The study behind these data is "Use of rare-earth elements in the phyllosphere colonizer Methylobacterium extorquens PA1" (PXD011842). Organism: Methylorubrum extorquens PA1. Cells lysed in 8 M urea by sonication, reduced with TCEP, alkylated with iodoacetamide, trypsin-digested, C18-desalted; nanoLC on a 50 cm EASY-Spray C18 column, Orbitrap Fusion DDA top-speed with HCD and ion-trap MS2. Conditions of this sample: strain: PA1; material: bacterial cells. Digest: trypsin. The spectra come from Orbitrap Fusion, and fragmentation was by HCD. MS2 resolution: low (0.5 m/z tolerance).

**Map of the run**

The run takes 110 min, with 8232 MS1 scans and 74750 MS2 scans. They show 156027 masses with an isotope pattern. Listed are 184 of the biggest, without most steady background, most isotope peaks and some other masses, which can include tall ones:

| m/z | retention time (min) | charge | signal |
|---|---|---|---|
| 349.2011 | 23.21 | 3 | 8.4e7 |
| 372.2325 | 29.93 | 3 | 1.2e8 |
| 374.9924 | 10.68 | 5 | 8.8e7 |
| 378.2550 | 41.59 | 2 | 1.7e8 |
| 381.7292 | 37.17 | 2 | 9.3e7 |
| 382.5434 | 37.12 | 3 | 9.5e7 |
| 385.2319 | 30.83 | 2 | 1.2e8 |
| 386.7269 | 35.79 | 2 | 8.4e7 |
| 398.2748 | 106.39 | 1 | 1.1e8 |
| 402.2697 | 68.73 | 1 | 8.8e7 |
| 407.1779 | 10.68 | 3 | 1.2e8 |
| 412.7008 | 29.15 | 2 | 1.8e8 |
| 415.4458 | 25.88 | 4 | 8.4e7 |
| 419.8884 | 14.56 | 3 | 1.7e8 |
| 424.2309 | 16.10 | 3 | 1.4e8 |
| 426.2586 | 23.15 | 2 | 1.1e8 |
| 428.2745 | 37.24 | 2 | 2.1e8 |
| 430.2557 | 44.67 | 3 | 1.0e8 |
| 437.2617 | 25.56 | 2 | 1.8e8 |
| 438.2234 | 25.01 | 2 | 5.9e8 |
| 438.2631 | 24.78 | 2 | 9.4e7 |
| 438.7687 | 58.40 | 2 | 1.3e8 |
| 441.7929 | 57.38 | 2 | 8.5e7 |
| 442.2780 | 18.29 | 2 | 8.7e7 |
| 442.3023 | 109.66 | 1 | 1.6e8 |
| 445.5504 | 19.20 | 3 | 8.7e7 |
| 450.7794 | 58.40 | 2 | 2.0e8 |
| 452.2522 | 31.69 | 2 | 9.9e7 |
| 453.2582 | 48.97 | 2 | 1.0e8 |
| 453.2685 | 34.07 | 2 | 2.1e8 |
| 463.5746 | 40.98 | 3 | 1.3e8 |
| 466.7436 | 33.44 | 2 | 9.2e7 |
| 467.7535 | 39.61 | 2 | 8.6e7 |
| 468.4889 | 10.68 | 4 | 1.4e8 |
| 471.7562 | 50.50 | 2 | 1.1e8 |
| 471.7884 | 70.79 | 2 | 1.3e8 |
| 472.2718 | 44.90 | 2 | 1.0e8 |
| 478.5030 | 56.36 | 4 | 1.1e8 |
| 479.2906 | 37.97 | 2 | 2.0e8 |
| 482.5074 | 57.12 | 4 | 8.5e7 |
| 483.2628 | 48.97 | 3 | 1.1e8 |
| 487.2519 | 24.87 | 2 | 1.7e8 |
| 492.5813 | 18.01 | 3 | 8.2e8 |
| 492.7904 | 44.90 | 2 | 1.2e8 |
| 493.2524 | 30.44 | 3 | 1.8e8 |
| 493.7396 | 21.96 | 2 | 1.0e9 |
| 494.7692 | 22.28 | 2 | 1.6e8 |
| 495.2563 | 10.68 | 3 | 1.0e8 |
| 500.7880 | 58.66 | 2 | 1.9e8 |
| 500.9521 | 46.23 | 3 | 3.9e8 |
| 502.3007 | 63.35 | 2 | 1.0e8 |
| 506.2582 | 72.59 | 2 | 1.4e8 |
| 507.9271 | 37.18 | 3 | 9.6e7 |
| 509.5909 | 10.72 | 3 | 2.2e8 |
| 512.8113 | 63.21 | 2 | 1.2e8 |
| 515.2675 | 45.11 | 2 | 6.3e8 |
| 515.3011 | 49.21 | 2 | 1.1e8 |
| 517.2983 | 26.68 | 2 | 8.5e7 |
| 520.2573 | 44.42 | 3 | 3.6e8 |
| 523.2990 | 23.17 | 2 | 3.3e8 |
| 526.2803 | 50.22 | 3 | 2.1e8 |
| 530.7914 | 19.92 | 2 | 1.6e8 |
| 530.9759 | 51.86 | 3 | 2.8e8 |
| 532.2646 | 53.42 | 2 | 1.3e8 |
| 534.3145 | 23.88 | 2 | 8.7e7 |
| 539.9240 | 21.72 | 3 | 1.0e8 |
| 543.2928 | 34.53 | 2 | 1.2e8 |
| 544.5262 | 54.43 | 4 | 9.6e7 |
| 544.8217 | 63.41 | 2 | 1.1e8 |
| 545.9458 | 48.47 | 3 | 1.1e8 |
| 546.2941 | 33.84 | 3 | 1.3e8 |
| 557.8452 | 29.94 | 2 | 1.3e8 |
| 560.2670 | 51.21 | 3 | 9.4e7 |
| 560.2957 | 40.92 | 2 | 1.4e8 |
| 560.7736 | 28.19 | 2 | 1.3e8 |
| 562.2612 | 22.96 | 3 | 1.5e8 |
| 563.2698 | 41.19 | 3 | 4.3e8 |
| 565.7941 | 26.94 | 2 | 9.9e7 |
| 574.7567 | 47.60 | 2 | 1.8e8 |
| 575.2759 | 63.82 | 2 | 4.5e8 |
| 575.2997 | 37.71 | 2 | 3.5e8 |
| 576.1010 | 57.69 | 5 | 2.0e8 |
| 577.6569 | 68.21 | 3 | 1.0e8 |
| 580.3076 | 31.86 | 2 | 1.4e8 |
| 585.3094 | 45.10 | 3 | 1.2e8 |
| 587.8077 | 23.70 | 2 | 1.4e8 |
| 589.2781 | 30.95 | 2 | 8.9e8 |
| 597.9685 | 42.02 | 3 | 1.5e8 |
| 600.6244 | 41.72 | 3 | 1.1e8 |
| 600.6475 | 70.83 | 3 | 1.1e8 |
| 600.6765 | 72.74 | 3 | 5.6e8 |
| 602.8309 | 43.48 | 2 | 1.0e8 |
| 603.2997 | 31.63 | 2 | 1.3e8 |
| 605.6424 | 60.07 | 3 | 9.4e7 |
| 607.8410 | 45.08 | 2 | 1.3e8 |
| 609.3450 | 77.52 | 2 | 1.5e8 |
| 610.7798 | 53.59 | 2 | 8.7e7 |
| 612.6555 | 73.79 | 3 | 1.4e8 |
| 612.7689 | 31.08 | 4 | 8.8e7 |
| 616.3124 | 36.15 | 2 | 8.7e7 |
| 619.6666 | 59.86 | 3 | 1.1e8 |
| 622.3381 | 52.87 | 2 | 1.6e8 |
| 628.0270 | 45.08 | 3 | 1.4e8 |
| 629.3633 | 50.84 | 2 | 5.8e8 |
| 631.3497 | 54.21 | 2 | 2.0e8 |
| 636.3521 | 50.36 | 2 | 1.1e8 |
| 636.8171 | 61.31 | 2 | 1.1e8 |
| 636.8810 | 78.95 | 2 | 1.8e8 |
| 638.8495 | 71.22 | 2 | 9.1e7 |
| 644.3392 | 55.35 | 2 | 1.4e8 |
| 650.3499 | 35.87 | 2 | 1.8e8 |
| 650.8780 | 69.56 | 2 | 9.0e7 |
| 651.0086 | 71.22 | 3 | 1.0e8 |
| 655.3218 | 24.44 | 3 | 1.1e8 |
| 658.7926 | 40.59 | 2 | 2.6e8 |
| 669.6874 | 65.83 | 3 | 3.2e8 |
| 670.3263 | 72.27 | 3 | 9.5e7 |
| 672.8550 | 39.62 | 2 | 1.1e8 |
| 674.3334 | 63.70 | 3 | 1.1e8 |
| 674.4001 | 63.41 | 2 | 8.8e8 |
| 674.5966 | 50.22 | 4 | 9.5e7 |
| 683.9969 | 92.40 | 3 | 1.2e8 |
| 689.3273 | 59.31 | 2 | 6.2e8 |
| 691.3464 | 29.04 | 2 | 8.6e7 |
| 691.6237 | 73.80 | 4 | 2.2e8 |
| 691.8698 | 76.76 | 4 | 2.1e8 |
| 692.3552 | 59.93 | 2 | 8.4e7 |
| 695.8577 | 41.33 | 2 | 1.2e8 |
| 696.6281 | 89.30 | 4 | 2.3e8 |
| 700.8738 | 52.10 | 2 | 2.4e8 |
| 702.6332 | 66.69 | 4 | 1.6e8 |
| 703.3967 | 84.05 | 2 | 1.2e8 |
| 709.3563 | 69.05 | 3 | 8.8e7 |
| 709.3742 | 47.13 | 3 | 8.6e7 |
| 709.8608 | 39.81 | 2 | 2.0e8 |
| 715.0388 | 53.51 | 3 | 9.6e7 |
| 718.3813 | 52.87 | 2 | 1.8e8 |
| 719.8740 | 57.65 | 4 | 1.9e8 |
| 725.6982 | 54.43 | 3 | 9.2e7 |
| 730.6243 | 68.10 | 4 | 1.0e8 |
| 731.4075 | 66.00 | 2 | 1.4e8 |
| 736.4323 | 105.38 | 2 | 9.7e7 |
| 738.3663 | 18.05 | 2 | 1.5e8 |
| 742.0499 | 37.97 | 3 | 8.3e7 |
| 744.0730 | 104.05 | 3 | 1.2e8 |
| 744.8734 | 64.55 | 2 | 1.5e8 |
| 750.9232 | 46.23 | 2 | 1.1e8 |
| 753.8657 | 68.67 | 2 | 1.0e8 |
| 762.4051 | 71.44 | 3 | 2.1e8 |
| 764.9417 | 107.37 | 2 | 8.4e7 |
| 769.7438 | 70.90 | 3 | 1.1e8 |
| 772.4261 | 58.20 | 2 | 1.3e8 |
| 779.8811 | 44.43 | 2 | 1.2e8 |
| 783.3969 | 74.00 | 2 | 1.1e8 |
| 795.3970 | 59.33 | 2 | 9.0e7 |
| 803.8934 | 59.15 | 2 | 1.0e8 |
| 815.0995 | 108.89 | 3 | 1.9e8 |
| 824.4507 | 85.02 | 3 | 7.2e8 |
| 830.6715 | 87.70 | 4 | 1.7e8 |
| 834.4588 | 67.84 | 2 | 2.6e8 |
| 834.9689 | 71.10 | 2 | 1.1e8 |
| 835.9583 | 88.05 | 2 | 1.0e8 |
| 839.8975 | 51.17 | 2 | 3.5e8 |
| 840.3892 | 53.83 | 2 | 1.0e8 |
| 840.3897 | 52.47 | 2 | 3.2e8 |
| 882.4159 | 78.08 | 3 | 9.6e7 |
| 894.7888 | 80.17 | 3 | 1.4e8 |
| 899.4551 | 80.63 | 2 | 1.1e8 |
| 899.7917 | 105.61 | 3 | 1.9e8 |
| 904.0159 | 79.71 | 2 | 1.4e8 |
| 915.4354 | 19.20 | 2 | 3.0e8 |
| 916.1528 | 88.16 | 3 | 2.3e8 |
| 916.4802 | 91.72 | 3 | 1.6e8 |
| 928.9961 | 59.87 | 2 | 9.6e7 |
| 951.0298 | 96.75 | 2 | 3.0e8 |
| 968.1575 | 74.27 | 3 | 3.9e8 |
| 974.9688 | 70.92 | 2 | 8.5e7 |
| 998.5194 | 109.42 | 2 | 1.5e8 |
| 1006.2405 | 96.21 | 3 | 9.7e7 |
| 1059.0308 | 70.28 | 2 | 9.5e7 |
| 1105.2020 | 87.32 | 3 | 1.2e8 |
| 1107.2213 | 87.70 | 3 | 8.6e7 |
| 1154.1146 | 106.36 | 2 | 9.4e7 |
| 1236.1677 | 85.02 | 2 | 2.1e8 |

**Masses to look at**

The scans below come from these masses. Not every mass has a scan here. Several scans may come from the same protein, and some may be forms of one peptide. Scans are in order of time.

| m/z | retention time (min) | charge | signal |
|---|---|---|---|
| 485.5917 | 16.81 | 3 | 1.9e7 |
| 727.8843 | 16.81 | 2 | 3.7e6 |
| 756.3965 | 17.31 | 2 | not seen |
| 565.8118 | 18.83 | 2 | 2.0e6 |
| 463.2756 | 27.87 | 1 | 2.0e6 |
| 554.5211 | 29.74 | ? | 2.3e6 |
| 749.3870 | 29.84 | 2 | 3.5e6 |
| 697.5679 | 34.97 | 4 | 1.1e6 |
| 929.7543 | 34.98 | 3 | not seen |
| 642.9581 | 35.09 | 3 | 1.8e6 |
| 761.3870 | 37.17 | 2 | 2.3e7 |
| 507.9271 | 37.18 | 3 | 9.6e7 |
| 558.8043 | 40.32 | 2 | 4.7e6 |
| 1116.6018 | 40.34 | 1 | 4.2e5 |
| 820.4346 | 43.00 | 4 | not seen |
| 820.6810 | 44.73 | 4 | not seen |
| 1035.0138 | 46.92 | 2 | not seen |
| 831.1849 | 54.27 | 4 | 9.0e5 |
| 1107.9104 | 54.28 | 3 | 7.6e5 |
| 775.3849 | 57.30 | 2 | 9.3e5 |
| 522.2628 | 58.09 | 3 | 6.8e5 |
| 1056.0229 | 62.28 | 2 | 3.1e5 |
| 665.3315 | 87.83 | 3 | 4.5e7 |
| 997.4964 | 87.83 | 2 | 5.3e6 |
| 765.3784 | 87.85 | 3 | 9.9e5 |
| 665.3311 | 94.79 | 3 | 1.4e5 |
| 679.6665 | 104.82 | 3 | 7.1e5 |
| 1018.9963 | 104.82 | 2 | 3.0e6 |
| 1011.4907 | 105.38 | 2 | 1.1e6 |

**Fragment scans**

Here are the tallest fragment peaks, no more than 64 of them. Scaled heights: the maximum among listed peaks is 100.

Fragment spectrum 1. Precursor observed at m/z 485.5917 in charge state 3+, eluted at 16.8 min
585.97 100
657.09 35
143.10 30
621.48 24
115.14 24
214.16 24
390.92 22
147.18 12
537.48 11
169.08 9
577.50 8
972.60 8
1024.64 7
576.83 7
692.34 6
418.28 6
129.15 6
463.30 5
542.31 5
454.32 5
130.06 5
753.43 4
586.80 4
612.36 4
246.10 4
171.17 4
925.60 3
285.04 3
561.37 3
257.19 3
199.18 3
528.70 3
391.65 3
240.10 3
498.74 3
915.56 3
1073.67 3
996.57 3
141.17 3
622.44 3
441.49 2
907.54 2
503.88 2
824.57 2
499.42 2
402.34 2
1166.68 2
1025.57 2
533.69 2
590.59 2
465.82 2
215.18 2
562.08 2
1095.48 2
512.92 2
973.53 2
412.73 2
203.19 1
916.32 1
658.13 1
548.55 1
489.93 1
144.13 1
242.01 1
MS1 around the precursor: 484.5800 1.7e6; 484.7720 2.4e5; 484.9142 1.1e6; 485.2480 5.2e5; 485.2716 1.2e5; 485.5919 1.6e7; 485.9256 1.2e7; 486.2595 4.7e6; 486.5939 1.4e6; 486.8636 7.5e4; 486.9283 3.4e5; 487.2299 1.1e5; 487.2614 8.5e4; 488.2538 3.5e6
Peak identities:
- y1, 147.18
- y2, 246.10
- y4, 418.28
- y8, 915.56
- y9, 972.60
- y10, 1073.67
- y10²⁺, 537.48
- y11²⁺, 585.97
- y11³⁺, 390.92
- y12²⁺, 621.48
- y13²⁺, 657.09
- y14²⁺, 692.34
- b2, 143.10
- b3, 214.16
- b4, 285.04
- y1-H2O, 129.15
- y11-H2O²⁺, 576.83
- y11-NH3²⁺, 577.50
- y12-H2O²⁺, 612.36
- a2, 115.14
- a4, 257.19
- y9 isotope, 973.53
Proposed peptide: AAAAPTGPERDATVK
Estimated confidence: very strong
Lower-ranked matches: none found
Protein: Putative transcriptional regulator, cold shock protein (TK0001_2794, A0A1P8QSU0, Methylorubrum extorquens)

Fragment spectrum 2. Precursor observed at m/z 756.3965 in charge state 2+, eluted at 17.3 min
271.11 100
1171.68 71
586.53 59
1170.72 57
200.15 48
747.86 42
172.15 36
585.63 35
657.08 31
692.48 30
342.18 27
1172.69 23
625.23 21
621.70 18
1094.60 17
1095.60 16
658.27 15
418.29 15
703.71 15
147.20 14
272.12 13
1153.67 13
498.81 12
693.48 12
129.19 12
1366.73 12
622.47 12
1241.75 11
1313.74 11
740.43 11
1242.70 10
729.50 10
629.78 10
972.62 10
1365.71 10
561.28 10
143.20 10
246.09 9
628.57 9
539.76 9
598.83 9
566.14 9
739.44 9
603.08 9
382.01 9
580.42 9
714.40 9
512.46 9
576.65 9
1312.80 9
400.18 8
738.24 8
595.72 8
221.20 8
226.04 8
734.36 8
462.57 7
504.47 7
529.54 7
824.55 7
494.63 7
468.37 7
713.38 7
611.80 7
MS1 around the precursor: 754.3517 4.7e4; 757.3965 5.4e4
Compared with scan 1, the neutral mass is about 57.03 Da heavier. Recurring here: scan 1's y1, y4, y9, y11²⁺, y13²⁺ and y14²⁺. Shifted by that mass: scan 1's b2 to 200.15, b3 to 271.11, b4 to 342.18.
Peak identities:
- y1, 147.20
- y4, 418.29
- y9, 972.62
- y11, 1170.72
- y11²⁺, 585.63
- y12, 1241.75
- y13, 1312.80
- y13²⁺, 657.08
- y14²⁺, 692.48
- b2, 200.15
- b3, 271.11
- b4, 342.18
- b11, 1094.60
- b14, 1365.71
- y11-NH3, 1153.67
- y14-NH3, 1366.73
- a2, 172.15
- b1 or y1-H2O, 129.19
- p-H2O²⁺, 747.86
- y12 isotope, 1242.70
Proposed peptide: (cam)-AAAAPTGPERDATVK
Estimated confidence: strong
Lower-ranked matches: none found
Protein: Putative transcriptional regulator, cold shock protein (TK0001_2794, A0A1P8QSU0, Methylorubrum extorquens)

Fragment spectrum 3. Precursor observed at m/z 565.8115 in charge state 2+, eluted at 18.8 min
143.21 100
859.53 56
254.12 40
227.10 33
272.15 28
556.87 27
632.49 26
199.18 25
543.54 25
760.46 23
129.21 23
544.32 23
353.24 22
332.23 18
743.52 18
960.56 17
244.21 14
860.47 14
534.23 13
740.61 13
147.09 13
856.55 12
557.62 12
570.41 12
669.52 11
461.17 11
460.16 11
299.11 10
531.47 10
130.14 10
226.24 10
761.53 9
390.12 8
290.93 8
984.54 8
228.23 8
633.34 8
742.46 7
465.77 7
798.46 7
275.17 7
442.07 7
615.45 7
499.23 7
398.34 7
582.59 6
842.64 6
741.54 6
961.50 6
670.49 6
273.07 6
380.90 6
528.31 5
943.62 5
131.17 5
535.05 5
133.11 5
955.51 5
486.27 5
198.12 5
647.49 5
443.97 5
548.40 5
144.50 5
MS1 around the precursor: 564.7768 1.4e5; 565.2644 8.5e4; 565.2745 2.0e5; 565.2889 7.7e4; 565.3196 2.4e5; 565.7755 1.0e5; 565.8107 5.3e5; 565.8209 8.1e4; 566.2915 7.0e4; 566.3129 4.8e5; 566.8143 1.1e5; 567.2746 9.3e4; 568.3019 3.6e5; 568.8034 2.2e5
Peak identities:
- y1, 147.09
- y2, 275.17
- y3, 332.23
- y4, 460.16
- y5, 531.47
- y6, 632.49
- y7, 760.46
- y7²⁺, 380.90
- y8, 859.53
- y9, 960.56
- b2, 272.15
- b4, 499.23
- b8, 856.55
- b9, 984.54
- y6-NH3, 615.45
- y7-H2O, 742.46
- y9-NH3, 943.62
- b2-H2O, 254.12
- b3-H2O, 353.24
- a1, 143.21
- a2, 244.21
- p-H2O²⁺, 556.87
- y6 isotope, 633.34
- y7 isotope, 761.53
- y8 isotope, 860.47
- y9 isotope, 961.50
Proposed peptide: (cam)-LTVQTAQGQK
Estimated confidence: strong
Lower-ranked matches: none found
Protein: Putative transcriptional regulator, cold shock protein (TK0001_2794, A0A1P8QSU0, Methylorubrum extorquens)

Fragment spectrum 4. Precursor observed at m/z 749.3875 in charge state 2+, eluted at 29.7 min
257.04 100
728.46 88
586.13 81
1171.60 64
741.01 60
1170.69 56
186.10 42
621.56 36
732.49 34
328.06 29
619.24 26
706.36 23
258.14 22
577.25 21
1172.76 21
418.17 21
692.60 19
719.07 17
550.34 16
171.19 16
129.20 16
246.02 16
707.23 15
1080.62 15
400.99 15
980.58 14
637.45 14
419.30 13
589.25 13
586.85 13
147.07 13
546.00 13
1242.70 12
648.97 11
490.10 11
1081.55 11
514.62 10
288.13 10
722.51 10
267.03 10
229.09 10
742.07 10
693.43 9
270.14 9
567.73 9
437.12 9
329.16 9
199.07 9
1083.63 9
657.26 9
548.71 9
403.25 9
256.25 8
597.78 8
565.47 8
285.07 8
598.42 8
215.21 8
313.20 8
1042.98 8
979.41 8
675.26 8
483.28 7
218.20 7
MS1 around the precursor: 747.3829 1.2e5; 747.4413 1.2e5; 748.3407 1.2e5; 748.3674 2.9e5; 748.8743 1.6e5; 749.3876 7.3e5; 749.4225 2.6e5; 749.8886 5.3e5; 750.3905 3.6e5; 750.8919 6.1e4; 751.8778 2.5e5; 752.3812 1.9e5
Relative to scan 2, this peptide measures about 14.02 Da lighter. Recurring here: scan 2's y1, y4, y11, y11²⁺ and y14²⁺. Shifted by that mass: scan 2's b2 to 186.10, b3 to 257.04, b4 to 328.06, b11 to 1080.62.
Peak identities:
- y1, 147.07
- y2, 246.02
- y4, 418.17
- y11, 1170.69
- y11²⁺, 586.13
- y12²⁺, 621.56
- y14²⁺, 692.60
- b2, 186.10
- b3, 257.04
- b4, 328.06
- b10²⁺, 483.28
- b11, 1080.62
- a3 or y2-NH3, 229.09
- b11 isotope, 1081.55
Proposed peptide: (carb)-AAAAPTGPERDATVK
Estimated confidence: strong
Lower-ranked matches: none found
Protein: Putative transcriptional regulator, cold shock protein (TK0001_2794, A0A1P8QSU0, Methylorubrum extorquens)

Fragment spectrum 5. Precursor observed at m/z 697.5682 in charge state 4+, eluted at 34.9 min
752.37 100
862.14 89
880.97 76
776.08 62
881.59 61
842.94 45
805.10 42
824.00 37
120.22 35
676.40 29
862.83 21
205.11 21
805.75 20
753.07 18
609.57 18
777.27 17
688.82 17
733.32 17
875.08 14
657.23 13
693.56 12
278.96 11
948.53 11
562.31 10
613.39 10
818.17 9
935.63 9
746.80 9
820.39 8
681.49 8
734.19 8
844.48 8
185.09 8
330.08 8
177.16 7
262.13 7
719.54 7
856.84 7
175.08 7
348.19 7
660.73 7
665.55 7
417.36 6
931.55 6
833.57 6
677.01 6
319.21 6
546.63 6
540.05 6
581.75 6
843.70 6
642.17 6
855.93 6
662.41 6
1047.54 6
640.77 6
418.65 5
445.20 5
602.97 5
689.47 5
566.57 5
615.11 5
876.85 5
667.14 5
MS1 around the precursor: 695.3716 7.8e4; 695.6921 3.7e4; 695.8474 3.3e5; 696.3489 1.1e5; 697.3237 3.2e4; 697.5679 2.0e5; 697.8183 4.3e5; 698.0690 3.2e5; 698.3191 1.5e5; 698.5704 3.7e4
Peak identities:
- y1, 175.08
- y5²⁺, 278.96
- y14²⁺, 609.57
- y16²⁺, 719.54
- y19²⁺, 805.10
- y20²⁺, 833.57
- y21²⁺, 862.14
- y22²⁺, 935.63
- y25³⁺, 733.32
- y26³⁺, 752.37
- y29³⁺, 824.00
- y32³⁺, 880.97
- b2, 205.11
- b3, 262.13
- b4, 319.21
- b6-H2O, 445.20
- b12-H2O, 1047.54
- a2, 177.16
- a5, 348.19
- y27³⁺ or y18²⁺, 776.08
- b20-H2O²⁺ or b20-NH3²⁺, 805.75
- b21²⁺ or y30³⁺, 842.94
- b22-NH3²⁺ or b22-H2O²⁺, 862.83
- immonium F, 120.22
Proposed peptide: FGGGGSAGGNRFGGGGGGYGGGGGGGFDRGPAR
Estimated confidence: very strong
Lower-ranked matches: none found
Protein: Putative transcriptional regulator, cold shock protein (TK0001_2794, A0A1P8QSU0, Methylorubrum extorquens)

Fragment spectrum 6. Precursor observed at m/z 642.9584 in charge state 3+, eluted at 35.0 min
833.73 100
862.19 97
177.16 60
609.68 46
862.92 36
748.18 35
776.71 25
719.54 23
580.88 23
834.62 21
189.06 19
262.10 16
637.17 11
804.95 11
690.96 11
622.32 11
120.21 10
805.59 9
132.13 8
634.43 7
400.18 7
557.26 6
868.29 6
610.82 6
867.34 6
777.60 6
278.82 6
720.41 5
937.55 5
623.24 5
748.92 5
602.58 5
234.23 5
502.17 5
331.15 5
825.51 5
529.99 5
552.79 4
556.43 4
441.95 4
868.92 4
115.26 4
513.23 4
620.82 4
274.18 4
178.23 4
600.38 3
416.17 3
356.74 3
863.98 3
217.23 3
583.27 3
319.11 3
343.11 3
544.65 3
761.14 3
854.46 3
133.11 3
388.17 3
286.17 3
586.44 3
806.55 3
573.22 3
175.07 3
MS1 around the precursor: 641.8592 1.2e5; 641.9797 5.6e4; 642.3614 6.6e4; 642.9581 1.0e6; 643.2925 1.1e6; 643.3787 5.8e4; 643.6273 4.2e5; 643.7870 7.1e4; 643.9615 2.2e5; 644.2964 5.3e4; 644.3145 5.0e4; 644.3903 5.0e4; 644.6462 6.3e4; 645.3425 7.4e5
Relative to scan 5, the neutral mass is about 860.39 Da lighter. Recurring here: that scan's y1, y14²⁺, y16²⁺, y19²⁺, y20²⁺ and y21²⁺.
Peak identities:
- y1, 175.07
- y3, 343.11
- y4, 400.18
- y5, 556.43
- y13²⁺, 580.88
- y14²⁺, 609.68
- y15²⁺, 690.96
- y16²⁺, 719.54
- y17²⁺, 748.18
- y18²⁺, 776.71
- y19²⁺, 804.95
- y20²⁺, 833.73
- y21²⁺, 862.19
- b2, 262.10
- b3, 319.11
- a1, 177.16
- p-H2O³⁺, 637.17
- immonium F, 120.21
Proposed peptide: (cam)-FGGGGGGYGGGGGGGFDRGPAR
Estimated confidence: moderate
Lower-ranked matches: none found
Protein: Putative transcriptional regulator, cold shock protein (TK0001_2794, A0A1P8QSU0, Methylorubrum extorquens), if the peptide is right

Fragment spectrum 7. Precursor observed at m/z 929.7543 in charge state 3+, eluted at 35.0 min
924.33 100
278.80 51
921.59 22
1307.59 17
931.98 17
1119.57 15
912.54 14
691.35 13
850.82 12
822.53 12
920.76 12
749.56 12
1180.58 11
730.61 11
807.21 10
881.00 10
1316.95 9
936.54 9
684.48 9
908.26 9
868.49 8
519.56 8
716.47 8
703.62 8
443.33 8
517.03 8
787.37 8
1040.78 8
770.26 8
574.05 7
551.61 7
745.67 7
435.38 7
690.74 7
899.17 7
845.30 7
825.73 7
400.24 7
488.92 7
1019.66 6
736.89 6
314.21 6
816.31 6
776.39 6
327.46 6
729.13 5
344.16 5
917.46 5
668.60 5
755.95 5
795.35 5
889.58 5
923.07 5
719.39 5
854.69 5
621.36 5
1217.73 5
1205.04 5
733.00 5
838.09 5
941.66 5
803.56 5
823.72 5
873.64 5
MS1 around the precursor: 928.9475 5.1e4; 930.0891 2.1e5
The same neutral mass as scan 5, in a different charge state and at about the same time. The peaks in common include that scan's y5²⁺, y16²⁺ and y32³⁺.
Peak identities:
- y4, 400.24
- y5²⁺, 278.80
- y14, 1217.73
- y16²⁺, 719.39
- y18²⁺, 776.39
- y32³⁺, 881.00
Proposed peptide: FGGGGSAGGNRFGGGGGGYGGGGGGGFDRGPAR
Estimated confidence: weak
Lower-ranked matches: none found
Protein: Putative transcriptional regulator, cold shock protein (TK0001_2794, A0A1P8QSU0, Methylorubrum extorquens), if the peptide is right

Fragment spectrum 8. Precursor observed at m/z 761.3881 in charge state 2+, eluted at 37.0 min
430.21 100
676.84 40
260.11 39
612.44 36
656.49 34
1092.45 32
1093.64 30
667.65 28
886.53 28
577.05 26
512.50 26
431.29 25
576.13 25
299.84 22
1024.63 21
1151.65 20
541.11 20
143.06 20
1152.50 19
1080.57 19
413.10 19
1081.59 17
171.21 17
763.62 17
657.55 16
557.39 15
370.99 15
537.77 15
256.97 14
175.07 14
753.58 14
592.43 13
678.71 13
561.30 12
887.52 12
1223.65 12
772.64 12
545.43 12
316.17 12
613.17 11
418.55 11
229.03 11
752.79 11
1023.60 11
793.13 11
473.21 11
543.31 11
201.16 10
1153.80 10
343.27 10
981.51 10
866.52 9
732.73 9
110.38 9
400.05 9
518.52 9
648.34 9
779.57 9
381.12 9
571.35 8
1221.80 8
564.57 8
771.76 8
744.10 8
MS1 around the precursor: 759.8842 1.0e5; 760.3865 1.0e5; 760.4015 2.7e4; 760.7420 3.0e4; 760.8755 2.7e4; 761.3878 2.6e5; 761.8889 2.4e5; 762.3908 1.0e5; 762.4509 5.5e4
Peak identities:
- y1, 175.07
- y4, 430.21
- y5, 543.31
- y6, 656.49
- y8, 886.53
- y9, 1023.60
- y9²⁺, 512.50
- y10, 1080.57
- y10²⁺, 541.11
- y11, 1151.65
- b2, 171.21
- b9, 866.52
- b11, 1092.45
- y3-NH3, 316.17
- a4, 343.27
- y4 isotope, 431.29
- y6 isotope, 657.55
- y8 isotope, 887.52
Proposed peptide: AVEAAGHDDLLPGTR
Estimated confidence: very strong
Lower-ranked matches: none found
Protein: Putative transcriptional regulator, cold shock protein (TK0001_2794, A0A1P8QSU0, Methylorubrum extorquens)

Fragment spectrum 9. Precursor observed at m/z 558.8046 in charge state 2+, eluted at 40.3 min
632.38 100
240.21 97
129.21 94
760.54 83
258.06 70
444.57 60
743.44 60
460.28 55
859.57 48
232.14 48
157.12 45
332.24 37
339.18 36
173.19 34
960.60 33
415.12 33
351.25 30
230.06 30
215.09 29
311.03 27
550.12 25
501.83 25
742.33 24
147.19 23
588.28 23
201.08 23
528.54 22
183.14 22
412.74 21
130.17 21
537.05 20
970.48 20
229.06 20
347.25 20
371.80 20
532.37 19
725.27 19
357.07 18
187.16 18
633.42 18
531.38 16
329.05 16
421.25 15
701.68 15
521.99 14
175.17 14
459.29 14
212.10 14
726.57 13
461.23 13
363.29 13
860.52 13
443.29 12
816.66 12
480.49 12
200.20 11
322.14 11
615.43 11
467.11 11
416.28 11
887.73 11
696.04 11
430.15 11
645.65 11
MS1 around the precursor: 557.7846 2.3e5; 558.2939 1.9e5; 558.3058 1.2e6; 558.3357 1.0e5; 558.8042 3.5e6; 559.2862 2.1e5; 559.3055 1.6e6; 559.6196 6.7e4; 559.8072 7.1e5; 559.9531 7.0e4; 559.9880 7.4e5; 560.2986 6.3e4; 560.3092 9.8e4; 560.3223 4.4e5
Relative to scan 3, the neutral mass is about 14.01 Da lighter. The peaks in common include scan 3's y1, y3, y4, y5, y6, y7, y8 and y9. Moved by the same mass: scan 3's b2 to 258.06, b9 to 970.48.
Peak identities:
- y1, 147.19
- y3, 332.24
- y4, 460.28
- y5, 531.38
- y6, 632.38
- y7, 760.54
- y8, 859.57
- y9, 960.60
- b1, 157.12
- b2, 258.06
- b9, 970.48
- y4-NH3, 443.29
- b2-H2O, 240.21
- b3-H2O, 339.18
- a1 or y1-H2O, 129.21
- p-H2O²⁺, 550.12
- y4 isotope, 461.23
- y6 isotope, 633.42
- y8 isotope, 860.52
Proposed peptide: (carb)-LTVQTAQGQK
Estimated confidence: strong
Lower-ranked matches: none found
Protein: Putative transcriptional regulator, cold shock protein (TK0001_2794, A0A1P8QSU0, Methylorubrum extorquens)

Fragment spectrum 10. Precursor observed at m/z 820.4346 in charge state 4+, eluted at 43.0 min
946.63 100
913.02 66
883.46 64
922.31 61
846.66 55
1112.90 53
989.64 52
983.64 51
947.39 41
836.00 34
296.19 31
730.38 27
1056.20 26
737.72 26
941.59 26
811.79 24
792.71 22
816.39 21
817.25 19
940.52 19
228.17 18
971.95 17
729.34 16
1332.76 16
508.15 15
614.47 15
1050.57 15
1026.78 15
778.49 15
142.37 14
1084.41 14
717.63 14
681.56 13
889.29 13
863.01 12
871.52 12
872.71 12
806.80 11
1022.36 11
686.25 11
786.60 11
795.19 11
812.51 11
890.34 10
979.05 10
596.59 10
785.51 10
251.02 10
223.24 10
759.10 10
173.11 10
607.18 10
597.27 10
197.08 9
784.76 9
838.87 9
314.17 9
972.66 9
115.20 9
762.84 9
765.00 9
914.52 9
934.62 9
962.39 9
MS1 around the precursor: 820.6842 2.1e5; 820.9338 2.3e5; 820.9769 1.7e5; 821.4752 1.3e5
Peak identities:
- y14²⁺, 729.34
- y15²⁺, 786.60
- y16²⁺, 836.00
- y17²⁺, 871.52
- y18²⁺, 922.31
- y19²⁺, 971.95
- y25³⁺, 846.66
- y26³⁺, 889.29
- y27³⁺, 913.02
- y29³⁺, 989.64
- y30³⁺, 1022.36
- y31³⁺, 1056.20
- b3, 314.17
- b6, 614.47
- y7-H2O, 778.49
- b2-H2O, 197.08
- b3-H2O, 296.19
- b6-NH3, 597.27
- y22²⁺ or b22²⁺, 1112.90
Proposed peptide: LTVQTAQGQKGPQVTAVNSVDTSTAEAAPPRR
Estimated confidence: very strong
Lower-ranked matches: none found
Protein: Putative transcriptional regulator, cold shock protein (TK0001_2794, A0A1P8QSU0, Methylorubrum extorquens)

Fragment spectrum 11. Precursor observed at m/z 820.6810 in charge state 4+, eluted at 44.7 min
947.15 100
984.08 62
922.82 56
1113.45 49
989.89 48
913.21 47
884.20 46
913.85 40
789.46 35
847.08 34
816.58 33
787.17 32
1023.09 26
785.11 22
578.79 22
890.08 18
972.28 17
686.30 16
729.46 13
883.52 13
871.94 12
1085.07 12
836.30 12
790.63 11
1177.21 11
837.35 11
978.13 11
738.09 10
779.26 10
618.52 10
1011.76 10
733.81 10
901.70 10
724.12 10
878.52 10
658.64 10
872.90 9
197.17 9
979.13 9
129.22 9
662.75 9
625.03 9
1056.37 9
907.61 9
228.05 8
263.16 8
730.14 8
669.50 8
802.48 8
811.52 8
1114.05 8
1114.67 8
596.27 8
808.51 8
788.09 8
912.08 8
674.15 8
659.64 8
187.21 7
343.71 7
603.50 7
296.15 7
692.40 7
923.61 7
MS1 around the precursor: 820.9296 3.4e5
Relative to scan 10, this peptide measures about 0.99 Da heavier. The peaks in common include that scan's y14²⁺, y16²⁺, y17²⁺, y19²⁺, y25³⁺, y27³⁺, y29³⁺ and y31³⁺.
Peak identities:
- y5, 596.27
- y11²⁺, 578.79
- y14²⁺, 729.46
- y15²⁺, 787.17
- y16²⁺, 836.30
- y17²⁺, 871.94
- y18²⁺, 922.82
- y19²⁺, 972.28
- y23²⁺, 1177.21
- y25³⁺, 847.08
- y27³⁺, 913.21
- y29³⁺, 989.89
- y31³⁺, 1056.37
- b13²⁺, 669.50
- b18²⁺, 912.08
- b2-H2O, 197.17
- b3-H2O, 296.15
- a2, 187.21
- y22²⁺ or b22²⁺, 1113.45
Proposed peptide: LTVQTAQGQKGPQVTAVN(deam)SVDTSTAEAAPPRR
Estimated confidence: strong
Lower-ranked matches: none found
Protein: Putative transcriptional regulator, cold shock protein (TK0001_2794, A0A1P8QSU0, Methylorubrum extorquens)

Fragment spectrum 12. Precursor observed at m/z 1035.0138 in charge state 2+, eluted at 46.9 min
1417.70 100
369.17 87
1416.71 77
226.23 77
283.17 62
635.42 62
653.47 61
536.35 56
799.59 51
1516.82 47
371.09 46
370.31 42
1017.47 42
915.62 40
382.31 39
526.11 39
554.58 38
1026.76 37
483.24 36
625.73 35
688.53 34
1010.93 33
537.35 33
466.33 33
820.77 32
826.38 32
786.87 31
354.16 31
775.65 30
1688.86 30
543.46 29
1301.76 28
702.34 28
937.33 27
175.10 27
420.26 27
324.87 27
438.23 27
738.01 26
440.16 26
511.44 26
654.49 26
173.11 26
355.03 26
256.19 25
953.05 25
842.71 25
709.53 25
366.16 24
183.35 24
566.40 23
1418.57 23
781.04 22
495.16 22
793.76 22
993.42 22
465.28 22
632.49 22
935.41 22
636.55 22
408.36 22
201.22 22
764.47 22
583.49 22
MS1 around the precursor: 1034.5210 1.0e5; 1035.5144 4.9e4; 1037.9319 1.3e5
Peak identities:
- y1, 175.10
- y3, 369.17
- y4, 440.16
- y5, 511.44
- y13, 1301.76
- y14, 1416.71
- b3, 283.17
- b4, 382.31
- b5, 483.24
- b6, 554.58
- b7, 653.47
- b5-H2O, 465.28
- b5-NH3, 466.33
- b6-H2O, 536.35
- b7-H2O, 635.42
- b7-H2O isotope, 636.55
- b7 isotope, 654.49
Proposed peptide: GPQVTAVN(deam)SVDTSTAEAAPPR
Estimated confidence: strong
Lower-ranked matches: none found
Protein: Putative transcriptional regulator, cold shock protein (TK0001_2794, A0A1P8QSU0, Methylorubrum extorquens)

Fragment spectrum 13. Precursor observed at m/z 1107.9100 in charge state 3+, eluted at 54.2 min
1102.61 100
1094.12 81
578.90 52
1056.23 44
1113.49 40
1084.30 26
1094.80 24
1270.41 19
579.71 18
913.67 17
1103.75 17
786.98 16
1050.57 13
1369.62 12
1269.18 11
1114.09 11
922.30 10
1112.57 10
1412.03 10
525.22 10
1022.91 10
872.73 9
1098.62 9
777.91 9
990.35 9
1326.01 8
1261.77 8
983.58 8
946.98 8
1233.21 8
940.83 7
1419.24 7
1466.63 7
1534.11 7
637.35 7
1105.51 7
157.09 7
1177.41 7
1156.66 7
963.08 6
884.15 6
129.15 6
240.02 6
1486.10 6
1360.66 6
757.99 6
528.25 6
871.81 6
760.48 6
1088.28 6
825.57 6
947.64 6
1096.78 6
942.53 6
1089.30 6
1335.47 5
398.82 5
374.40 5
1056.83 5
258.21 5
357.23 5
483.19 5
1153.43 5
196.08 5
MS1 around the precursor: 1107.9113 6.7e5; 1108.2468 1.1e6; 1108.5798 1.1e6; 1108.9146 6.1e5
Peak identities:
- y4, 525.22
- y7²⁺, 398.82
- y10²⁺, 528.25
- y11, 1156.66
- y18²⁺, 922.30
- y21²⁺, 1084.30
- y22²⁺, 1112.57
- y25²⁺, 1269.18
- y28²⁺, 1419.24
- y31³⁺, 1056.23
- b2, 258.21
- b3, 357.23
- b10, 1098.62
- a1, 129.15
- a9, 942.53
Proposed peptide: (carb)-LTVQTAQGQKGPQVTAVNSVDTSTAEAAPPRR
Estimated confidence: very weak
Lower-ranked matches: none found
Protein: Putative transcriptional regulator, cold shock protein (TK0001_2794, A0A1P8QSU0, Methylorubrum extorquens), if the peptide is right

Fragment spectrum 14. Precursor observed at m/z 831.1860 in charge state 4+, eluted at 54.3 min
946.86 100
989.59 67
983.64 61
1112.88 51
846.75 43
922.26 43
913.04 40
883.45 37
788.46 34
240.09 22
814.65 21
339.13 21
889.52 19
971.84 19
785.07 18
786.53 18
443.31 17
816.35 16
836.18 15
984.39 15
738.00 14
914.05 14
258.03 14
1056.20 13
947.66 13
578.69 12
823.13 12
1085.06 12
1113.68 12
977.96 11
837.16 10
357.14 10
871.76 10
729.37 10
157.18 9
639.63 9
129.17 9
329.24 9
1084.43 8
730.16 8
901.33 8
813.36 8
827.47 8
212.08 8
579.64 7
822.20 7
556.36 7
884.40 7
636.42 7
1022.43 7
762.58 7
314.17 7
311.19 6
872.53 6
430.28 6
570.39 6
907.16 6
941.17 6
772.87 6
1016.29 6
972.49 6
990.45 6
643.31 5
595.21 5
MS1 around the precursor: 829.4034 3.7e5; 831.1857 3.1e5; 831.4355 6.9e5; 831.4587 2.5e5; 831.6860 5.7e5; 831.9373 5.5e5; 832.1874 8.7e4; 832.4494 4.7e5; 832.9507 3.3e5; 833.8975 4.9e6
Relative to scan 10, the neutral mass is about 43.01 Da heavier. Shared peaks include scan 10's y18²⁺, y19²⁺, y25³⁺, y26³⁺, y27³⁺, y29³⁺, y30³⁺ and y31³⁺. Shifted by that mass: that scan's b3 to 357.14.
Peak identities:
- y12²⁺, 636.42
- y14²⁺, 729.37
- y15²⁺, 786.53
- y16²⁺, 836.18
- y17²⁺, 871.76
- y18²⁺, 922.26
- y19²⁺, 971.84
- y21²⁺, 1084.43
- y22²⁺, 1112.88
- y23³⁺, 785.07
- y25³⁺, 846.75
- y26³⁺, 889.52
- y27³⁺, 913.04
- y28³⁺, 946.86
- y29³⁺, 989.59
- y30³⁺, 1022.43
- y31³⁺, 1056.20
- b2, 258.03
- b3, 357.14
- y2-NH3, 314.17
- b2-H2O, 240.09
- b3-H2O, 339.13
- a1, 129.17
- b1 or y1-H2O, 157.18
- a3 or b6²⁺, 329.24
- b11²⁺ or y11²⁺, 578.69
Proposed peptide: (carb)-LTVQTAQGQKGPQVTAVNSVDTSTAEAAPPRR
Estimated confidence: moderate
Lower-ranked matches: none found
Protein: Putative transcriptional regulator, cold shock protein (TK0001_2794, A0A1P8QSU0, Methylorubrum extorquens), if the peptide is right

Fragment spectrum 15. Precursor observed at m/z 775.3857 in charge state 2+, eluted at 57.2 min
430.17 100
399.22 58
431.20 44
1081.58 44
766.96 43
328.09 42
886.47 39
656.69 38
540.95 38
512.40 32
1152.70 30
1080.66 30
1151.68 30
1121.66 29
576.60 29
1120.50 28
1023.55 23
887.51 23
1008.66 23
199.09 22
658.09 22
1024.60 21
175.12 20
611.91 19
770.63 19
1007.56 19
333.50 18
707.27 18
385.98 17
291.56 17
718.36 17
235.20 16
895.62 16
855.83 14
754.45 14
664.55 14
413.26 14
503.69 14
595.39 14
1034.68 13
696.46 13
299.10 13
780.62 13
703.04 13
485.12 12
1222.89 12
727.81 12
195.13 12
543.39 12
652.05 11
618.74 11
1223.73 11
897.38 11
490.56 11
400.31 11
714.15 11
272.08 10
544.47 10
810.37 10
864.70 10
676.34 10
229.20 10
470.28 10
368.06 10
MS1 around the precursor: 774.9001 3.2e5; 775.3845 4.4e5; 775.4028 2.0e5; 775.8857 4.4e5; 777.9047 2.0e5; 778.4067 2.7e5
Compared with scan 8, the neutral mass is about 28.00 Da heavier. Recurring here: scan 8's y4, y5, y8, y9, y9²⁺, y10, y10²⁺ and y11. Moved by the same mass: scan 8's b2 to 199.09, b11 to 1120.50.
Peak identities:
- y1, 175.12
- y4, 430.17
- y5, 543.39
- y8, 886.47
- y9, 1023.55
- y9²⁺, 512.40
- y10, 1080.66
- y10²⁺, 540.95
- y11, 1151.68
- y11²⁺, 576.60
- y12²⁺, 611.91
- y13²⁺, 676.34
- b2, 199.09
- b3, 328.09
- b4, 399.22
- b5, 470.28
- b10, 1007.56
- b11, 1120.50
- y4-NH3, 413.26
- y7-NH3, 754.45
- b4 isotope, 400.31
- y8 isotope, 887.51
Proposed peptide: (fo)-AVEAAGHDDLLPGTR
Estimated confidence: strong
Lower-ranked matches: none found
Protein: Putative transcriptional regulator, cold shock protein (TK0001_2794, A0A1P8QSU0, Methylorubrum extorquens)

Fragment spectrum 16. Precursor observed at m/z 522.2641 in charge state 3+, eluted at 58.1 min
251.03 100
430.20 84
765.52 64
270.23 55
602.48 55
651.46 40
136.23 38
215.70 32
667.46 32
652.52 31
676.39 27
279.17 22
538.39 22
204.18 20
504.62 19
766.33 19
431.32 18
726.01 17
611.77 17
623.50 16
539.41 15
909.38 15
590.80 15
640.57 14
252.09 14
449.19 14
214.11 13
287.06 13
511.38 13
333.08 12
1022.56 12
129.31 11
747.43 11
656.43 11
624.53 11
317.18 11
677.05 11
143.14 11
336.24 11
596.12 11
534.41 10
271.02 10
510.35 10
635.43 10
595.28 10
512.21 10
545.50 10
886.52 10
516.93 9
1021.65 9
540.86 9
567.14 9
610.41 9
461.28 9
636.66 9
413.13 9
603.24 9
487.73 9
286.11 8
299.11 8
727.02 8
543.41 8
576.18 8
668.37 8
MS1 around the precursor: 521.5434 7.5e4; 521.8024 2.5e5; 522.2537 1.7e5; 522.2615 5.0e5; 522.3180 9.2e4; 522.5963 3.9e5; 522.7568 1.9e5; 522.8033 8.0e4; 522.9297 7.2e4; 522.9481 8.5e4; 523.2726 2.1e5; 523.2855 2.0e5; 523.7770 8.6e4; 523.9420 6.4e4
Against scan 8, this peptide measures about 43.01 Da heavier. Shared peaks include scan 8's y4, y5, y6, y8 and y10²⁺. Moved by the same mass: that scan's b2 to 214.11, b9 to 909.38.
Peak identities:
- y3, 333.08
- y4, 430.20
- y4²⁺, 215.70
- y5, 543.41
- y6, 656.43
- y8, 886.52
- y10²⁺, 540.86
- y11²⁺, 576.18
- y12²⁺, 611.77
- y13²⁺, 676.39
- y14²⁺, 726.01
- b2, 214.11
- b9, 909.38
- b10, 1022.56
- y13-H2O²⁺, 667.46
- y4 isotope, 431.32
Proposed peptide: (carb)-AVEAAGHDDLLPGTR
Estimated confidence: moderate
Lower-ranked matches: none found
Protein: Putative transcriptional regulator, cold shock protein (TK0001_2794, A0A1P8QSU0, Methylorubrum extorquens), if the peptide is right

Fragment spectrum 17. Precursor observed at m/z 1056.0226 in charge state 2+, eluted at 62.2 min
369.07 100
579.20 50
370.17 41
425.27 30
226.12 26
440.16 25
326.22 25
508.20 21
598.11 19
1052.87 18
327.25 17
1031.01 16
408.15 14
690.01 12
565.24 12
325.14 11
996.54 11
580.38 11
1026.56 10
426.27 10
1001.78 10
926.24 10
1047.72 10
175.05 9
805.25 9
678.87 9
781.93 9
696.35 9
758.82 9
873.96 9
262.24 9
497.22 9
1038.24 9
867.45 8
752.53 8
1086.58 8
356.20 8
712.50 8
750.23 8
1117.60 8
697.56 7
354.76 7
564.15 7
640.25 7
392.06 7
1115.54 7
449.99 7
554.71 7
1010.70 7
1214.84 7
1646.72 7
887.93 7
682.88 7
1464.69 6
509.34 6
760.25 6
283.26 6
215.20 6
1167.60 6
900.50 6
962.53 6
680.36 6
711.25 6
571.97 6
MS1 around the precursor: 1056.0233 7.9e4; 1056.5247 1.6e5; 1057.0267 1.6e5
Against scan 12, this peptide measures about 42.02 Da heavier. Shared peaks include scan 12's y1, y3 and y4.
Peak identities:
- y1, 175.05
- y3, 369.07
- y4, 440.16
- y6, 640.25
- y7, 711.25
- y11, 1115.54
- b3, 326.22
- b4, 425.27
- b7, 696.35
- b10, 996.54
- b4-NH3, 408.15
- b5-H2O, 508.20
- b6-H2O, 579.20
- b4 isotope, 426.27
Proposed peptide: (carb)-GPQVTAVNSVDTSTAEAAPPR
Estimated confidence: strong
Lower-ranked matches: none found
Protein: Putative transcriptional regulator, cold shock protein (TK0001_2794, A0A1P8QSU0, Methylorubrum extorquens)

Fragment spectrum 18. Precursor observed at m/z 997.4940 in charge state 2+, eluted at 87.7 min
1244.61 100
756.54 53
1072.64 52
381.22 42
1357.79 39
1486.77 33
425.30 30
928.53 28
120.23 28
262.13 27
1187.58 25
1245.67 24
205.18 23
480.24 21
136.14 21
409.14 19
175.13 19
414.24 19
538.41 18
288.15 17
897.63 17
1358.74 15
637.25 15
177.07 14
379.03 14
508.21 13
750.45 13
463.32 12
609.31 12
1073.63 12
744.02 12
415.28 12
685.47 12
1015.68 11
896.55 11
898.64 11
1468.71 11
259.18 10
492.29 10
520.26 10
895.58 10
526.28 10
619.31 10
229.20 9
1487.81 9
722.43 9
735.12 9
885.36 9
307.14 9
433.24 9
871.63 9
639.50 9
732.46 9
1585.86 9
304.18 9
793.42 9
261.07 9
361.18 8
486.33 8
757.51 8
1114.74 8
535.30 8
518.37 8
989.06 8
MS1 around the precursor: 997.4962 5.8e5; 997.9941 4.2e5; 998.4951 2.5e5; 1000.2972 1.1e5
Peak identities:
- y1, 175.13
- y2, 288.15
- y3, 425.30
- y4, 538.41
- y5, 685.47
- y6, 756.54
- y7, 871.63
- y8, 928.53
- y9, 1015.68
- y10, 1072.64
- y11, 1187.58
- y12, 1244.61
- y13, 1357.79
- y14, 1486.77
- y14²⁺, 744.02
- y15, 1585.86
- y15²⁺, 793.42
- y17²⁺, 895.58
- b2, 205.18
- b3, 262.13
- b4, 409.14
- b5, 508.21
- b6, 637.25
- b7, 750.45
- y14-H2O, 1468.71
- b6-H2O, 619.31
- b7-H2O, 732.46
- a2, 177.07
- a4, 381.22
- a5, 480.24
- a6, 609.31
- a7, 722.43
- immonium F, 120.23
- y6 isotope, 757.51
- y10 isotope, 1073.63
- y12 isotope, 1245.67
- y13 isotope, 1358.74
- y14 isotope, 1487.81
Proposed peptide: GFGFVELGDGSGDAFLHIR
Estimated confidence: very strong
Lower-ranked matches: none found
Protein: Putative transcriptional regulator, cold shock protein (TK0001_2794, A0A1P8QSU0, Methylorubrum extorquens)

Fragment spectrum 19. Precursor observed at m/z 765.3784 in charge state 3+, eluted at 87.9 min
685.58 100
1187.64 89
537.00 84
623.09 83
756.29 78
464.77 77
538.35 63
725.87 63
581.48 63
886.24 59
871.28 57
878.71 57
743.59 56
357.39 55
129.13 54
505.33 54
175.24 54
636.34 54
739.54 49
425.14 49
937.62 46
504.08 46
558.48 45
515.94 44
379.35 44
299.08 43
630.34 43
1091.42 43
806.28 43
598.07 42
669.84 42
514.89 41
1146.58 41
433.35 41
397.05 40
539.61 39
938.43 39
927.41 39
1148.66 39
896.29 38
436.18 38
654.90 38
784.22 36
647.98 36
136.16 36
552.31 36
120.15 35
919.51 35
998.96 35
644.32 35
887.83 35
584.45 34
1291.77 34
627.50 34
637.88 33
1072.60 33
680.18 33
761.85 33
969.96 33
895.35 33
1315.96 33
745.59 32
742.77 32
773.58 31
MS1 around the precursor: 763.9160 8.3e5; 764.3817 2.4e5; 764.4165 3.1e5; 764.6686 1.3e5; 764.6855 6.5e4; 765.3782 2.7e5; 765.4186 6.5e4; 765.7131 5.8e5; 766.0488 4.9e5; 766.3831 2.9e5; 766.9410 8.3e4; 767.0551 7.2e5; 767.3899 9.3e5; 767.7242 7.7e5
Compared with scan 18, this peptide measures about 300.14 Da heavier. Shared peaks include that scan's y1, y3, y4, y5, y6, y10, y11 and y17²⁺. Shifted by that mass: that scan's b2 to 505.33 (b4 here), b6 to 937.62 (b8 here).
Peak identities:
- y1, 175.24
- y3, 425.14
- y4, 538.35
- y5, 685.58
- y6, 756.29
- y10, 1072.60
- y10²⁺, 537.00
- y11, 1187.64
- y12²⁺, 623.09
- y17²⁺, 895.35
- b4, 505.33
- b8, 937.62
- immonium F, 120.15
Proposed peptide: EK(carb)GFGFVELGDGSGDAFLHIR
Estimated confidence: weak
Lower-ranked matches: (carb)-EKGFGFVELGDGSGDAFLHIR (very weak)
Positional isomers that this scan does not fully resolve.
Protein: Putative transcriptional regulator, cold shock protein (TK0001_2794, A0A1P8QSU0, Methylorubrum extorquens), if the peptide is right

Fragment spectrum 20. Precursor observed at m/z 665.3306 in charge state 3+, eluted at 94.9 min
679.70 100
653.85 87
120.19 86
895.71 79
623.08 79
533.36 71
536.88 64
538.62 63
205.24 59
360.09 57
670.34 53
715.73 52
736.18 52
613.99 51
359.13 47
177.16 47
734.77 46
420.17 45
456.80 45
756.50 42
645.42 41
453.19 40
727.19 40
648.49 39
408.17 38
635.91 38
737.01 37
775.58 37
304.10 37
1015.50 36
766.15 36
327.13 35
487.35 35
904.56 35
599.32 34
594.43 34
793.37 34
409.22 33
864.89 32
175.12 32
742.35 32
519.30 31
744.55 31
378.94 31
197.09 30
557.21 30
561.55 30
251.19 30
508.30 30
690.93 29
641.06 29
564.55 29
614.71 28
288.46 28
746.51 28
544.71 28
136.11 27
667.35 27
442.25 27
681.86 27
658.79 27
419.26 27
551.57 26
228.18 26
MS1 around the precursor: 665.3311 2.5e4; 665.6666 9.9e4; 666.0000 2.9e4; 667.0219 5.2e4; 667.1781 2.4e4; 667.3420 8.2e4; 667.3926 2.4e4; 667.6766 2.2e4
The same neutral mass as scan 18, in a different charge state, but 7 min later. Recurring here: scan 18's b2, y1, y2, y4, y6, y9, y15²⁺ and y17²⁺.
Peak identities:
- y1, 175.12
- y2, 288.46
- y4, 538.62
- y6, 756.50
- y9, 1015.50
- y10²⁺, 536.88
- y11²⁺, 594.43
- y12²⁺, 623.08
- y13²⁺, 679.70
- y15²⁺, 793.37
- y17²⁺, 895.71
- b2, 205.24
- a2, 177.16
- b5 or y9²⁺, 508.30
- immonium F, 120.19
Proposed peptide: GFGFVELGDGSGDAFLHIR
Estimated confidence: very strong
Lower-ranked matches: none found
Protein: Putative transcriptional regulator, cold shock protein (TK0001_2794, A0A1P8QSU0, Methylorubrum extorquens)

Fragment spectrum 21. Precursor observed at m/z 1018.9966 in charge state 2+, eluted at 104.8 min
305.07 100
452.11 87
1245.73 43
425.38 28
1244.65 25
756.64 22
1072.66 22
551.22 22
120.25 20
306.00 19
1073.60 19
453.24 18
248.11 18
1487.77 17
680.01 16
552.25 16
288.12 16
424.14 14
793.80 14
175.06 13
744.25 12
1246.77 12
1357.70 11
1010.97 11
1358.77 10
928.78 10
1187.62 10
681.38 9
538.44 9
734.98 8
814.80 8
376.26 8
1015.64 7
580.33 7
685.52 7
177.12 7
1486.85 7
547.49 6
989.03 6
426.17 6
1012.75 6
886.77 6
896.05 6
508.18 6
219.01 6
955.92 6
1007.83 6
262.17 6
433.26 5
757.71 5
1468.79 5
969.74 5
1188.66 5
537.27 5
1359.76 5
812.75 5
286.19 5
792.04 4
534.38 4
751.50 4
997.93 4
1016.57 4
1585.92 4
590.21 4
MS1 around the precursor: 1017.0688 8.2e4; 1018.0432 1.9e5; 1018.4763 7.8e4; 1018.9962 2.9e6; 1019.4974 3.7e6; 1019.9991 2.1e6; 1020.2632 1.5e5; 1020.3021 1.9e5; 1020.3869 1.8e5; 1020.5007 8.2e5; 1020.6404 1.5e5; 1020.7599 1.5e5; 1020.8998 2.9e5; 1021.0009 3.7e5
Compared with scan 18, the neutral mass is about 43.01 Da heavier. Recurring here: scan 18's y10, y11, y12, y13, y14, y14²⁺, y15 and y15²⁺. Shifted by that mass: scan 18's b2 to 248.11, b3 to 305.07, b4 to 452.11, b5 to 551.22.
Peak identities:
- y1, 175.06
- y2, 288.12
- y3, 425.38
- y4, 538.44
- y5, 685.52
- y6, 756.64
- y8, 928.78
- y9, 1015.64
- y9²⁺, 508.18
- y10, 1072.66
- y11, 1187.62
- y12, 1244.65
- y13, 1357.70
- y14, 1486.85
- y14²⁺, 744.25
- y15, 1585.92
- y15²⁺, 793.80
- b2, 248.11
- b3, 305.07
- b4, 452.11
- b5, 551.22
- y14-H2O, 1468.79
- y14-H2O²⁺, 734.98
- a4, 424.14
- p-NH3²⁺, 1010.97
- immonium F, 120.25
- b4 isotope, 453.24
- y6 isotope, 757.71
- y9 isotope, 1016.57
- y11 isotope, 1188.66
- y13 isotope, 1358.77
Proposed peptide: (carb)-GFGFVELGDGSGDAFLHIR
Estimated confidence: strong
Lower-ranked matches: none found
Protein: Putative transcriptional regulator, cold shock protein (TK0001_2794, A0A1P8QSU0, Methylorubrum extorquens)

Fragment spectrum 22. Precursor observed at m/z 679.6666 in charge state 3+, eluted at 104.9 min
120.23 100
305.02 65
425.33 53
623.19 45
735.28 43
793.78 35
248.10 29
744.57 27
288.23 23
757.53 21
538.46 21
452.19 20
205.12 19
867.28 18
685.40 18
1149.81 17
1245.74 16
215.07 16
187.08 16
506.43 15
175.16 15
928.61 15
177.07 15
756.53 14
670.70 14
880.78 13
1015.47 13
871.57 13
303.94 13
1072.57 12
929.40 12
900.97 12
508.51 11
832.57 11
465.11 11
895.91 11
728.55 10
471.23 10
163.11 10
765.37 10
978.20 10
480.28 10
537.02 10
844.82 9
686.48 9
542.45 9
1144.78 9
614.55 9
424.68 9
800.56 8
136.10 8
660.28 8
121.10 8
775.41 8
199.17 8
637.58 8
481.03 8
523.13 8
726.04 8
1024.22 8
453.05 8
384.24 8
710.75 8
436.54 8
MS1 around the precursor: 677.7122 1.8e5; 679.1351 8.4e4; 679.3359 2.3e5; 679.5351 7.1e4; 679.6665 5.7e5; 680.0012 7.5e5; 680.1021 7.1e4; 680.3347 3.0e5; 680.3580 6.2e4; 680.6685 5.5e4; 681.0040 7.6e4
Same neutral mass as scan 21, at another charge and at about the same time. Recurring here: scan 21's y4, y5, y6, y8, y9, y9²⁺, y10 and y15²⁺.
Peak identities:
- y1, 175.16
- y2, 288.23
- y3, 425.33
- y4, 538.46
- y5, 685.40
- y6, 756.53
- y7, 871.57
- y7²⁺, 436.54
- y8, 928.61
- y9, 1015.47
- y9²⁺, 508.51
- y10, 1072.57
- y10²⁺, 537.02
- y12²⁺, 623.19
- y15²⁺, 793.78
- y16²⁺, 867.28
- y17²⁺, 895.91
- b2, 248.10
- b3, 305.02
- b4, 452.19
- b7-H2O, 775.41
- immonium F, 120.23
- b4 isotope, 453.05
- y5 isotope, 686.48
Proposed peptide: (carb)-GFGFVELGDGSGDAFLHIR
Estimated confidence: strong
Lower-ranked matches: none found
Protein: Putative transcriptional regulator, cold shock protein (TK0001_2794, A0A1P8QSU0, Methylorubrum extorquens)

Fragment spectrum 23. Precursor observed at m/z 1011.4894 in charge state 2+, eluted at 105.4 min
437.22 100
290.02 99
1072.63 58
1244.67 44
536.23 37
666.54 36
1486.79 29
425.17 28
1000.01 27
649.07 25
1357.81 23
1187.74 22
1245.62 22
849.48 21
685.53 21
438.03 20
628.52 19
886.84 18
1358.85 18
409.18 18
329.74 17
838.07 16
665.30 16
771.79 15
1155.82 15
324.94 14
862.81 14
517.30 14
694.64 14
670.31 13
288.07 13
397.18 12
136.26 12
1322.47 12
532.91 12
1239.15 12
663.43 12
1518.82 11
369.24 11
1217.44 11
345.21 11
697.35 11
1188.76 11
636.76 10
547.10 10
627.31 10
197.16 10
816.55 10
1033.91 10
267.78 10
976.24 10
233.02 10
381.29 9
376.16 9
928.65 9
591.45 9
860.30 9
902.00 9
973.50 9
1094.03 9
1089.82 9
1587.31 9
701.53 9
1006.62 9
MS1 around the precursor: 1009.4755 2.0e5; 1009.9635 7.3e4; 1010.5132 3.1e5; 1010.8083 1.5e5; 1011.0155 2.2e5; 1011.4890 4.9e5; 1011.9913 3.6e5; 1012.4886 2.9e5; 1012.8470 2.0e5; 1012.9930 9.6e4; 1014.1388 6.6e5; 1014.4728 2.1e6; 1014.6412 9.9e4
Relative to scan 18, the neutral mass is about 27.99 Da heavier. Recurring here: scan 18's y3, y5, y8, y10, y11, y12, y13 and y14. Shifted by that mass: that scan's b2 to 233.02, b3 to 290.02, b4 to 437.22, b5 to 536.23, b6 to 665.30.
Peak identities:
- y2, 288.07
- y3, 425.17
- y5, 685.53
- y8, 928.65
- y10, 1072.63
- y11, 1187.74
- y12, 1244.67
- y13, 1357.81
- y14, 1486.79
- b2, 233.02
- b3, 290.02
- b4, 437.22
- b5, 536.23
- b6, 665.30
- a4, 409.18
- b4 isotope, 438.03
- y11 isotope, 1188.76
- y12 isotope, 1245.62
- y13 isotope, 1358.85
Proposed peptide: (fo)-GFGFVELGDGSGDAFLHIR
Estimated confidence: strong
Lower-ranked matches: none found
Protein: Putative transcriptional regulator, cold shock protein (TK0001_2794, A0A1P8QSU0, Methylorubrum extorquens)

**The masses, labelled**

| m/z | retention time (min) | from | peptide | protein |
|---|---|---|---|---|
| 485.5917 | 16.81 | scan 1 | AAAAPTGPERDATVK | Putative transcriptional regulator, cold shock protein (A0A1P8QSU0) |
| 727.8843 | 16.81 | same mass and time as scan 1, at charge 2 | AAAAPTGPERDATVK | Putative transcriptional regulator, cold shock protein (A0A1P8QSU0) |
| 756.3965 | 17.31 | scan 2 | (cam)-AAAAPTGPERDATVK | Putative transcriptional regulator, cold shock protein (A0A1P8QSU0) |
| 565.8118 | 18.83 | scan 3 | (cam)-LTVQTAQGQK | Putative transcriptional regulator, cold shock protein (A0A1P8QSU0) |
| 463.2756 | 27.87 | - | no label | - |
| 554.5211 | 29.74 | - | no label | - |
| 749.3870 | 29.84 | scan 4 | (carb)-AAAAPTGPERDATVK | Putative transcriptional regulator, cold shock protein (A0A1P8QSU0) |
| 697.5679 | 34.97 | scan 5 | FGGGGSAGGNRFGGGGGGYGGGGGGGFDRGPAR | Putative transcriptional regulator, cold shock protein (A0A1P8QSU0) |
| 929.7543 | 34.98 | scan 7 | FGGGGSAGGNRFGGGGGGYGGGGGGGFDRGPAR (uncertain) | Putative transcriptional regulator, cold shock protein (A0A1P8QSU0), if the peptide is right |
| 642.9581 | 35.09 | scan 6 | (cam)-FGGGGGGYGGGGGGGFDRGPAR (uncertain) | Putative transcriptional regulator, cold shock protein (A0A1P8QSU0), if the peptide is right |
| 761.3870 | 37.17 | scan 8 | AVEAAGHDDLLPGTR | Putative transcriptional regulator, cold shock protein (A0A1P8QSU0) |
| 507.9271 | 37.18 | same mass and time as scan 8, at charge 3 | AVEAAGHDDLLPGTR | Putative transcriptional regulator, cold shock protein (A0A1P8QSU0) |
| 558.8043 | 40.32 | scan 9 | (carb)-LTVQTAQGQK | Putative transcriptional regulator, cold shock protein (A0A1P8QSU0) |
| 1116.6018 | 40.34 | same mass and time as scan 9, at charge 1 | (carb)-LTVQTAQGQK | Putative transcriptional regulator, cold shock protein (A0A1P8QSU0) |
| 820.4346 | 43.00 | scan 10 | LTVQTAQGQKGPQVTAVNSVDTSTAEAAPPRR | Putative transcriptional regulator, cold shock protein (A0A1P8QSU0) |
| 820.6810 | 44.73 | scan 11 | LTVQTAQGQKGPQVTAVN(deam)SVDTSTAEAAPPRR | Putative transcriptional regulator, cold shock protein (A0A1P8QSU0) |
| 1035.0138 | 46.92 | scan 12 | GPQVTAVN(deam)SVDTSTAEAAPPR | Putative transcriptional regulator, cold shock protein (A0A1P8QSU0) |
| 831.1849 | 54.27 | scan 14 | (carb)-LTVQTAQGQKGPQVTAVNSVDTSTAEAAPPRR (uncertain) | Putative transcriptional regulator, cold shock protein (A0A1P8QSU0), if the peptide is right |
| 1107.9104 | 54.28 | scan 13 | (carb)-LTVQTAQGQKGPQVTAVNSVDTSTAEAAPPRR (only a guess) | Putative transcriptional regulator, cold shock protein (A0A1P8QSU0), if the peptide is right |
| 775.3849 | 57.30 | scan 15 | (fo)-AVEAAGHDDLLPGTR | Putative transcriptional regulator, cold shock protein (A0A1P8QSU0) |
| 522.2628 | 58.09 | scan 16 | (carb)-AVEAAGHDDLLPGTR (uncertain) | Putative transcriptional regulator, cold shock protein (A0A1P8QSU0), if the peptide is right |
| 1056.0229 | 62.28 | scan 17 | (carb)-GPQVTAVNSVDTSTAEAAPPR | Putative transcriptional regulator, cold shock protein (A0A1P8QSU0) |
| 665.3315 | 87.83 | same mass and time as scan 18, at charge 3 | GFGFVELGDGSGDAFLHIR | Putative transcriptional regulator, cold shock protein (A0A1P8QSU0) |
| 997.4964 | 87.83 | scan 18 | GFGFVELGDGSGDAFLHIR | Putative transcriptional regulator, cold shock protein (A0A1P8QSU0) |
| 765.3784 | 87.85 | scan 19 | EK(carb)GFGFVELGDGSGDAFLHIR (uncertain) | Putative transcriptional regulator, cold shock protein (A0A1P8QSU0), if the peptide is right |
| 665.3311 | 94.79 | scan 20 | GFGFVELGDGSGDAFLHIR | Putative transcriptional regulator, cold shock protein (A0A1P8QSU0) |
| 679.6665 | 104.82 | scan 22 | (carb)-GFGFVELGDGSGDAFLHIR | Putative transcriptional regulator, cold shock protein (A0A1P8QSU0) |
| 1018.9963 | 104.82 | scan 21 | (carb)-GFGFVELGDGSGDAFLHIR | Putative transcriptional regulator, cold shock protein (A0A1P8QSU0) |
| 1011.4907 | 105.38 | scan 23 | (fo)-GFGFVELGDGSGDAFLHIR | Putative transcriptional regulator, cold shock protein (A0A1P8QSU0) |

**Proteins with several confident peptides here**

- Scans 1, 2, 3, 4, 5, 8, 9, 10, 11, 12, 15, 17, 18, 20, 21, 22 and 23: 7 peptides of Putative transcriptional regulator, cold shock protein (TK0001_2794, A0A1P8QSU0, Methylorubrum extorquens). These scans cover residues 36-83 and 90-155 of its 279 residues. Scans 6, 7, 13, 14, 16 and 19 may belong here too.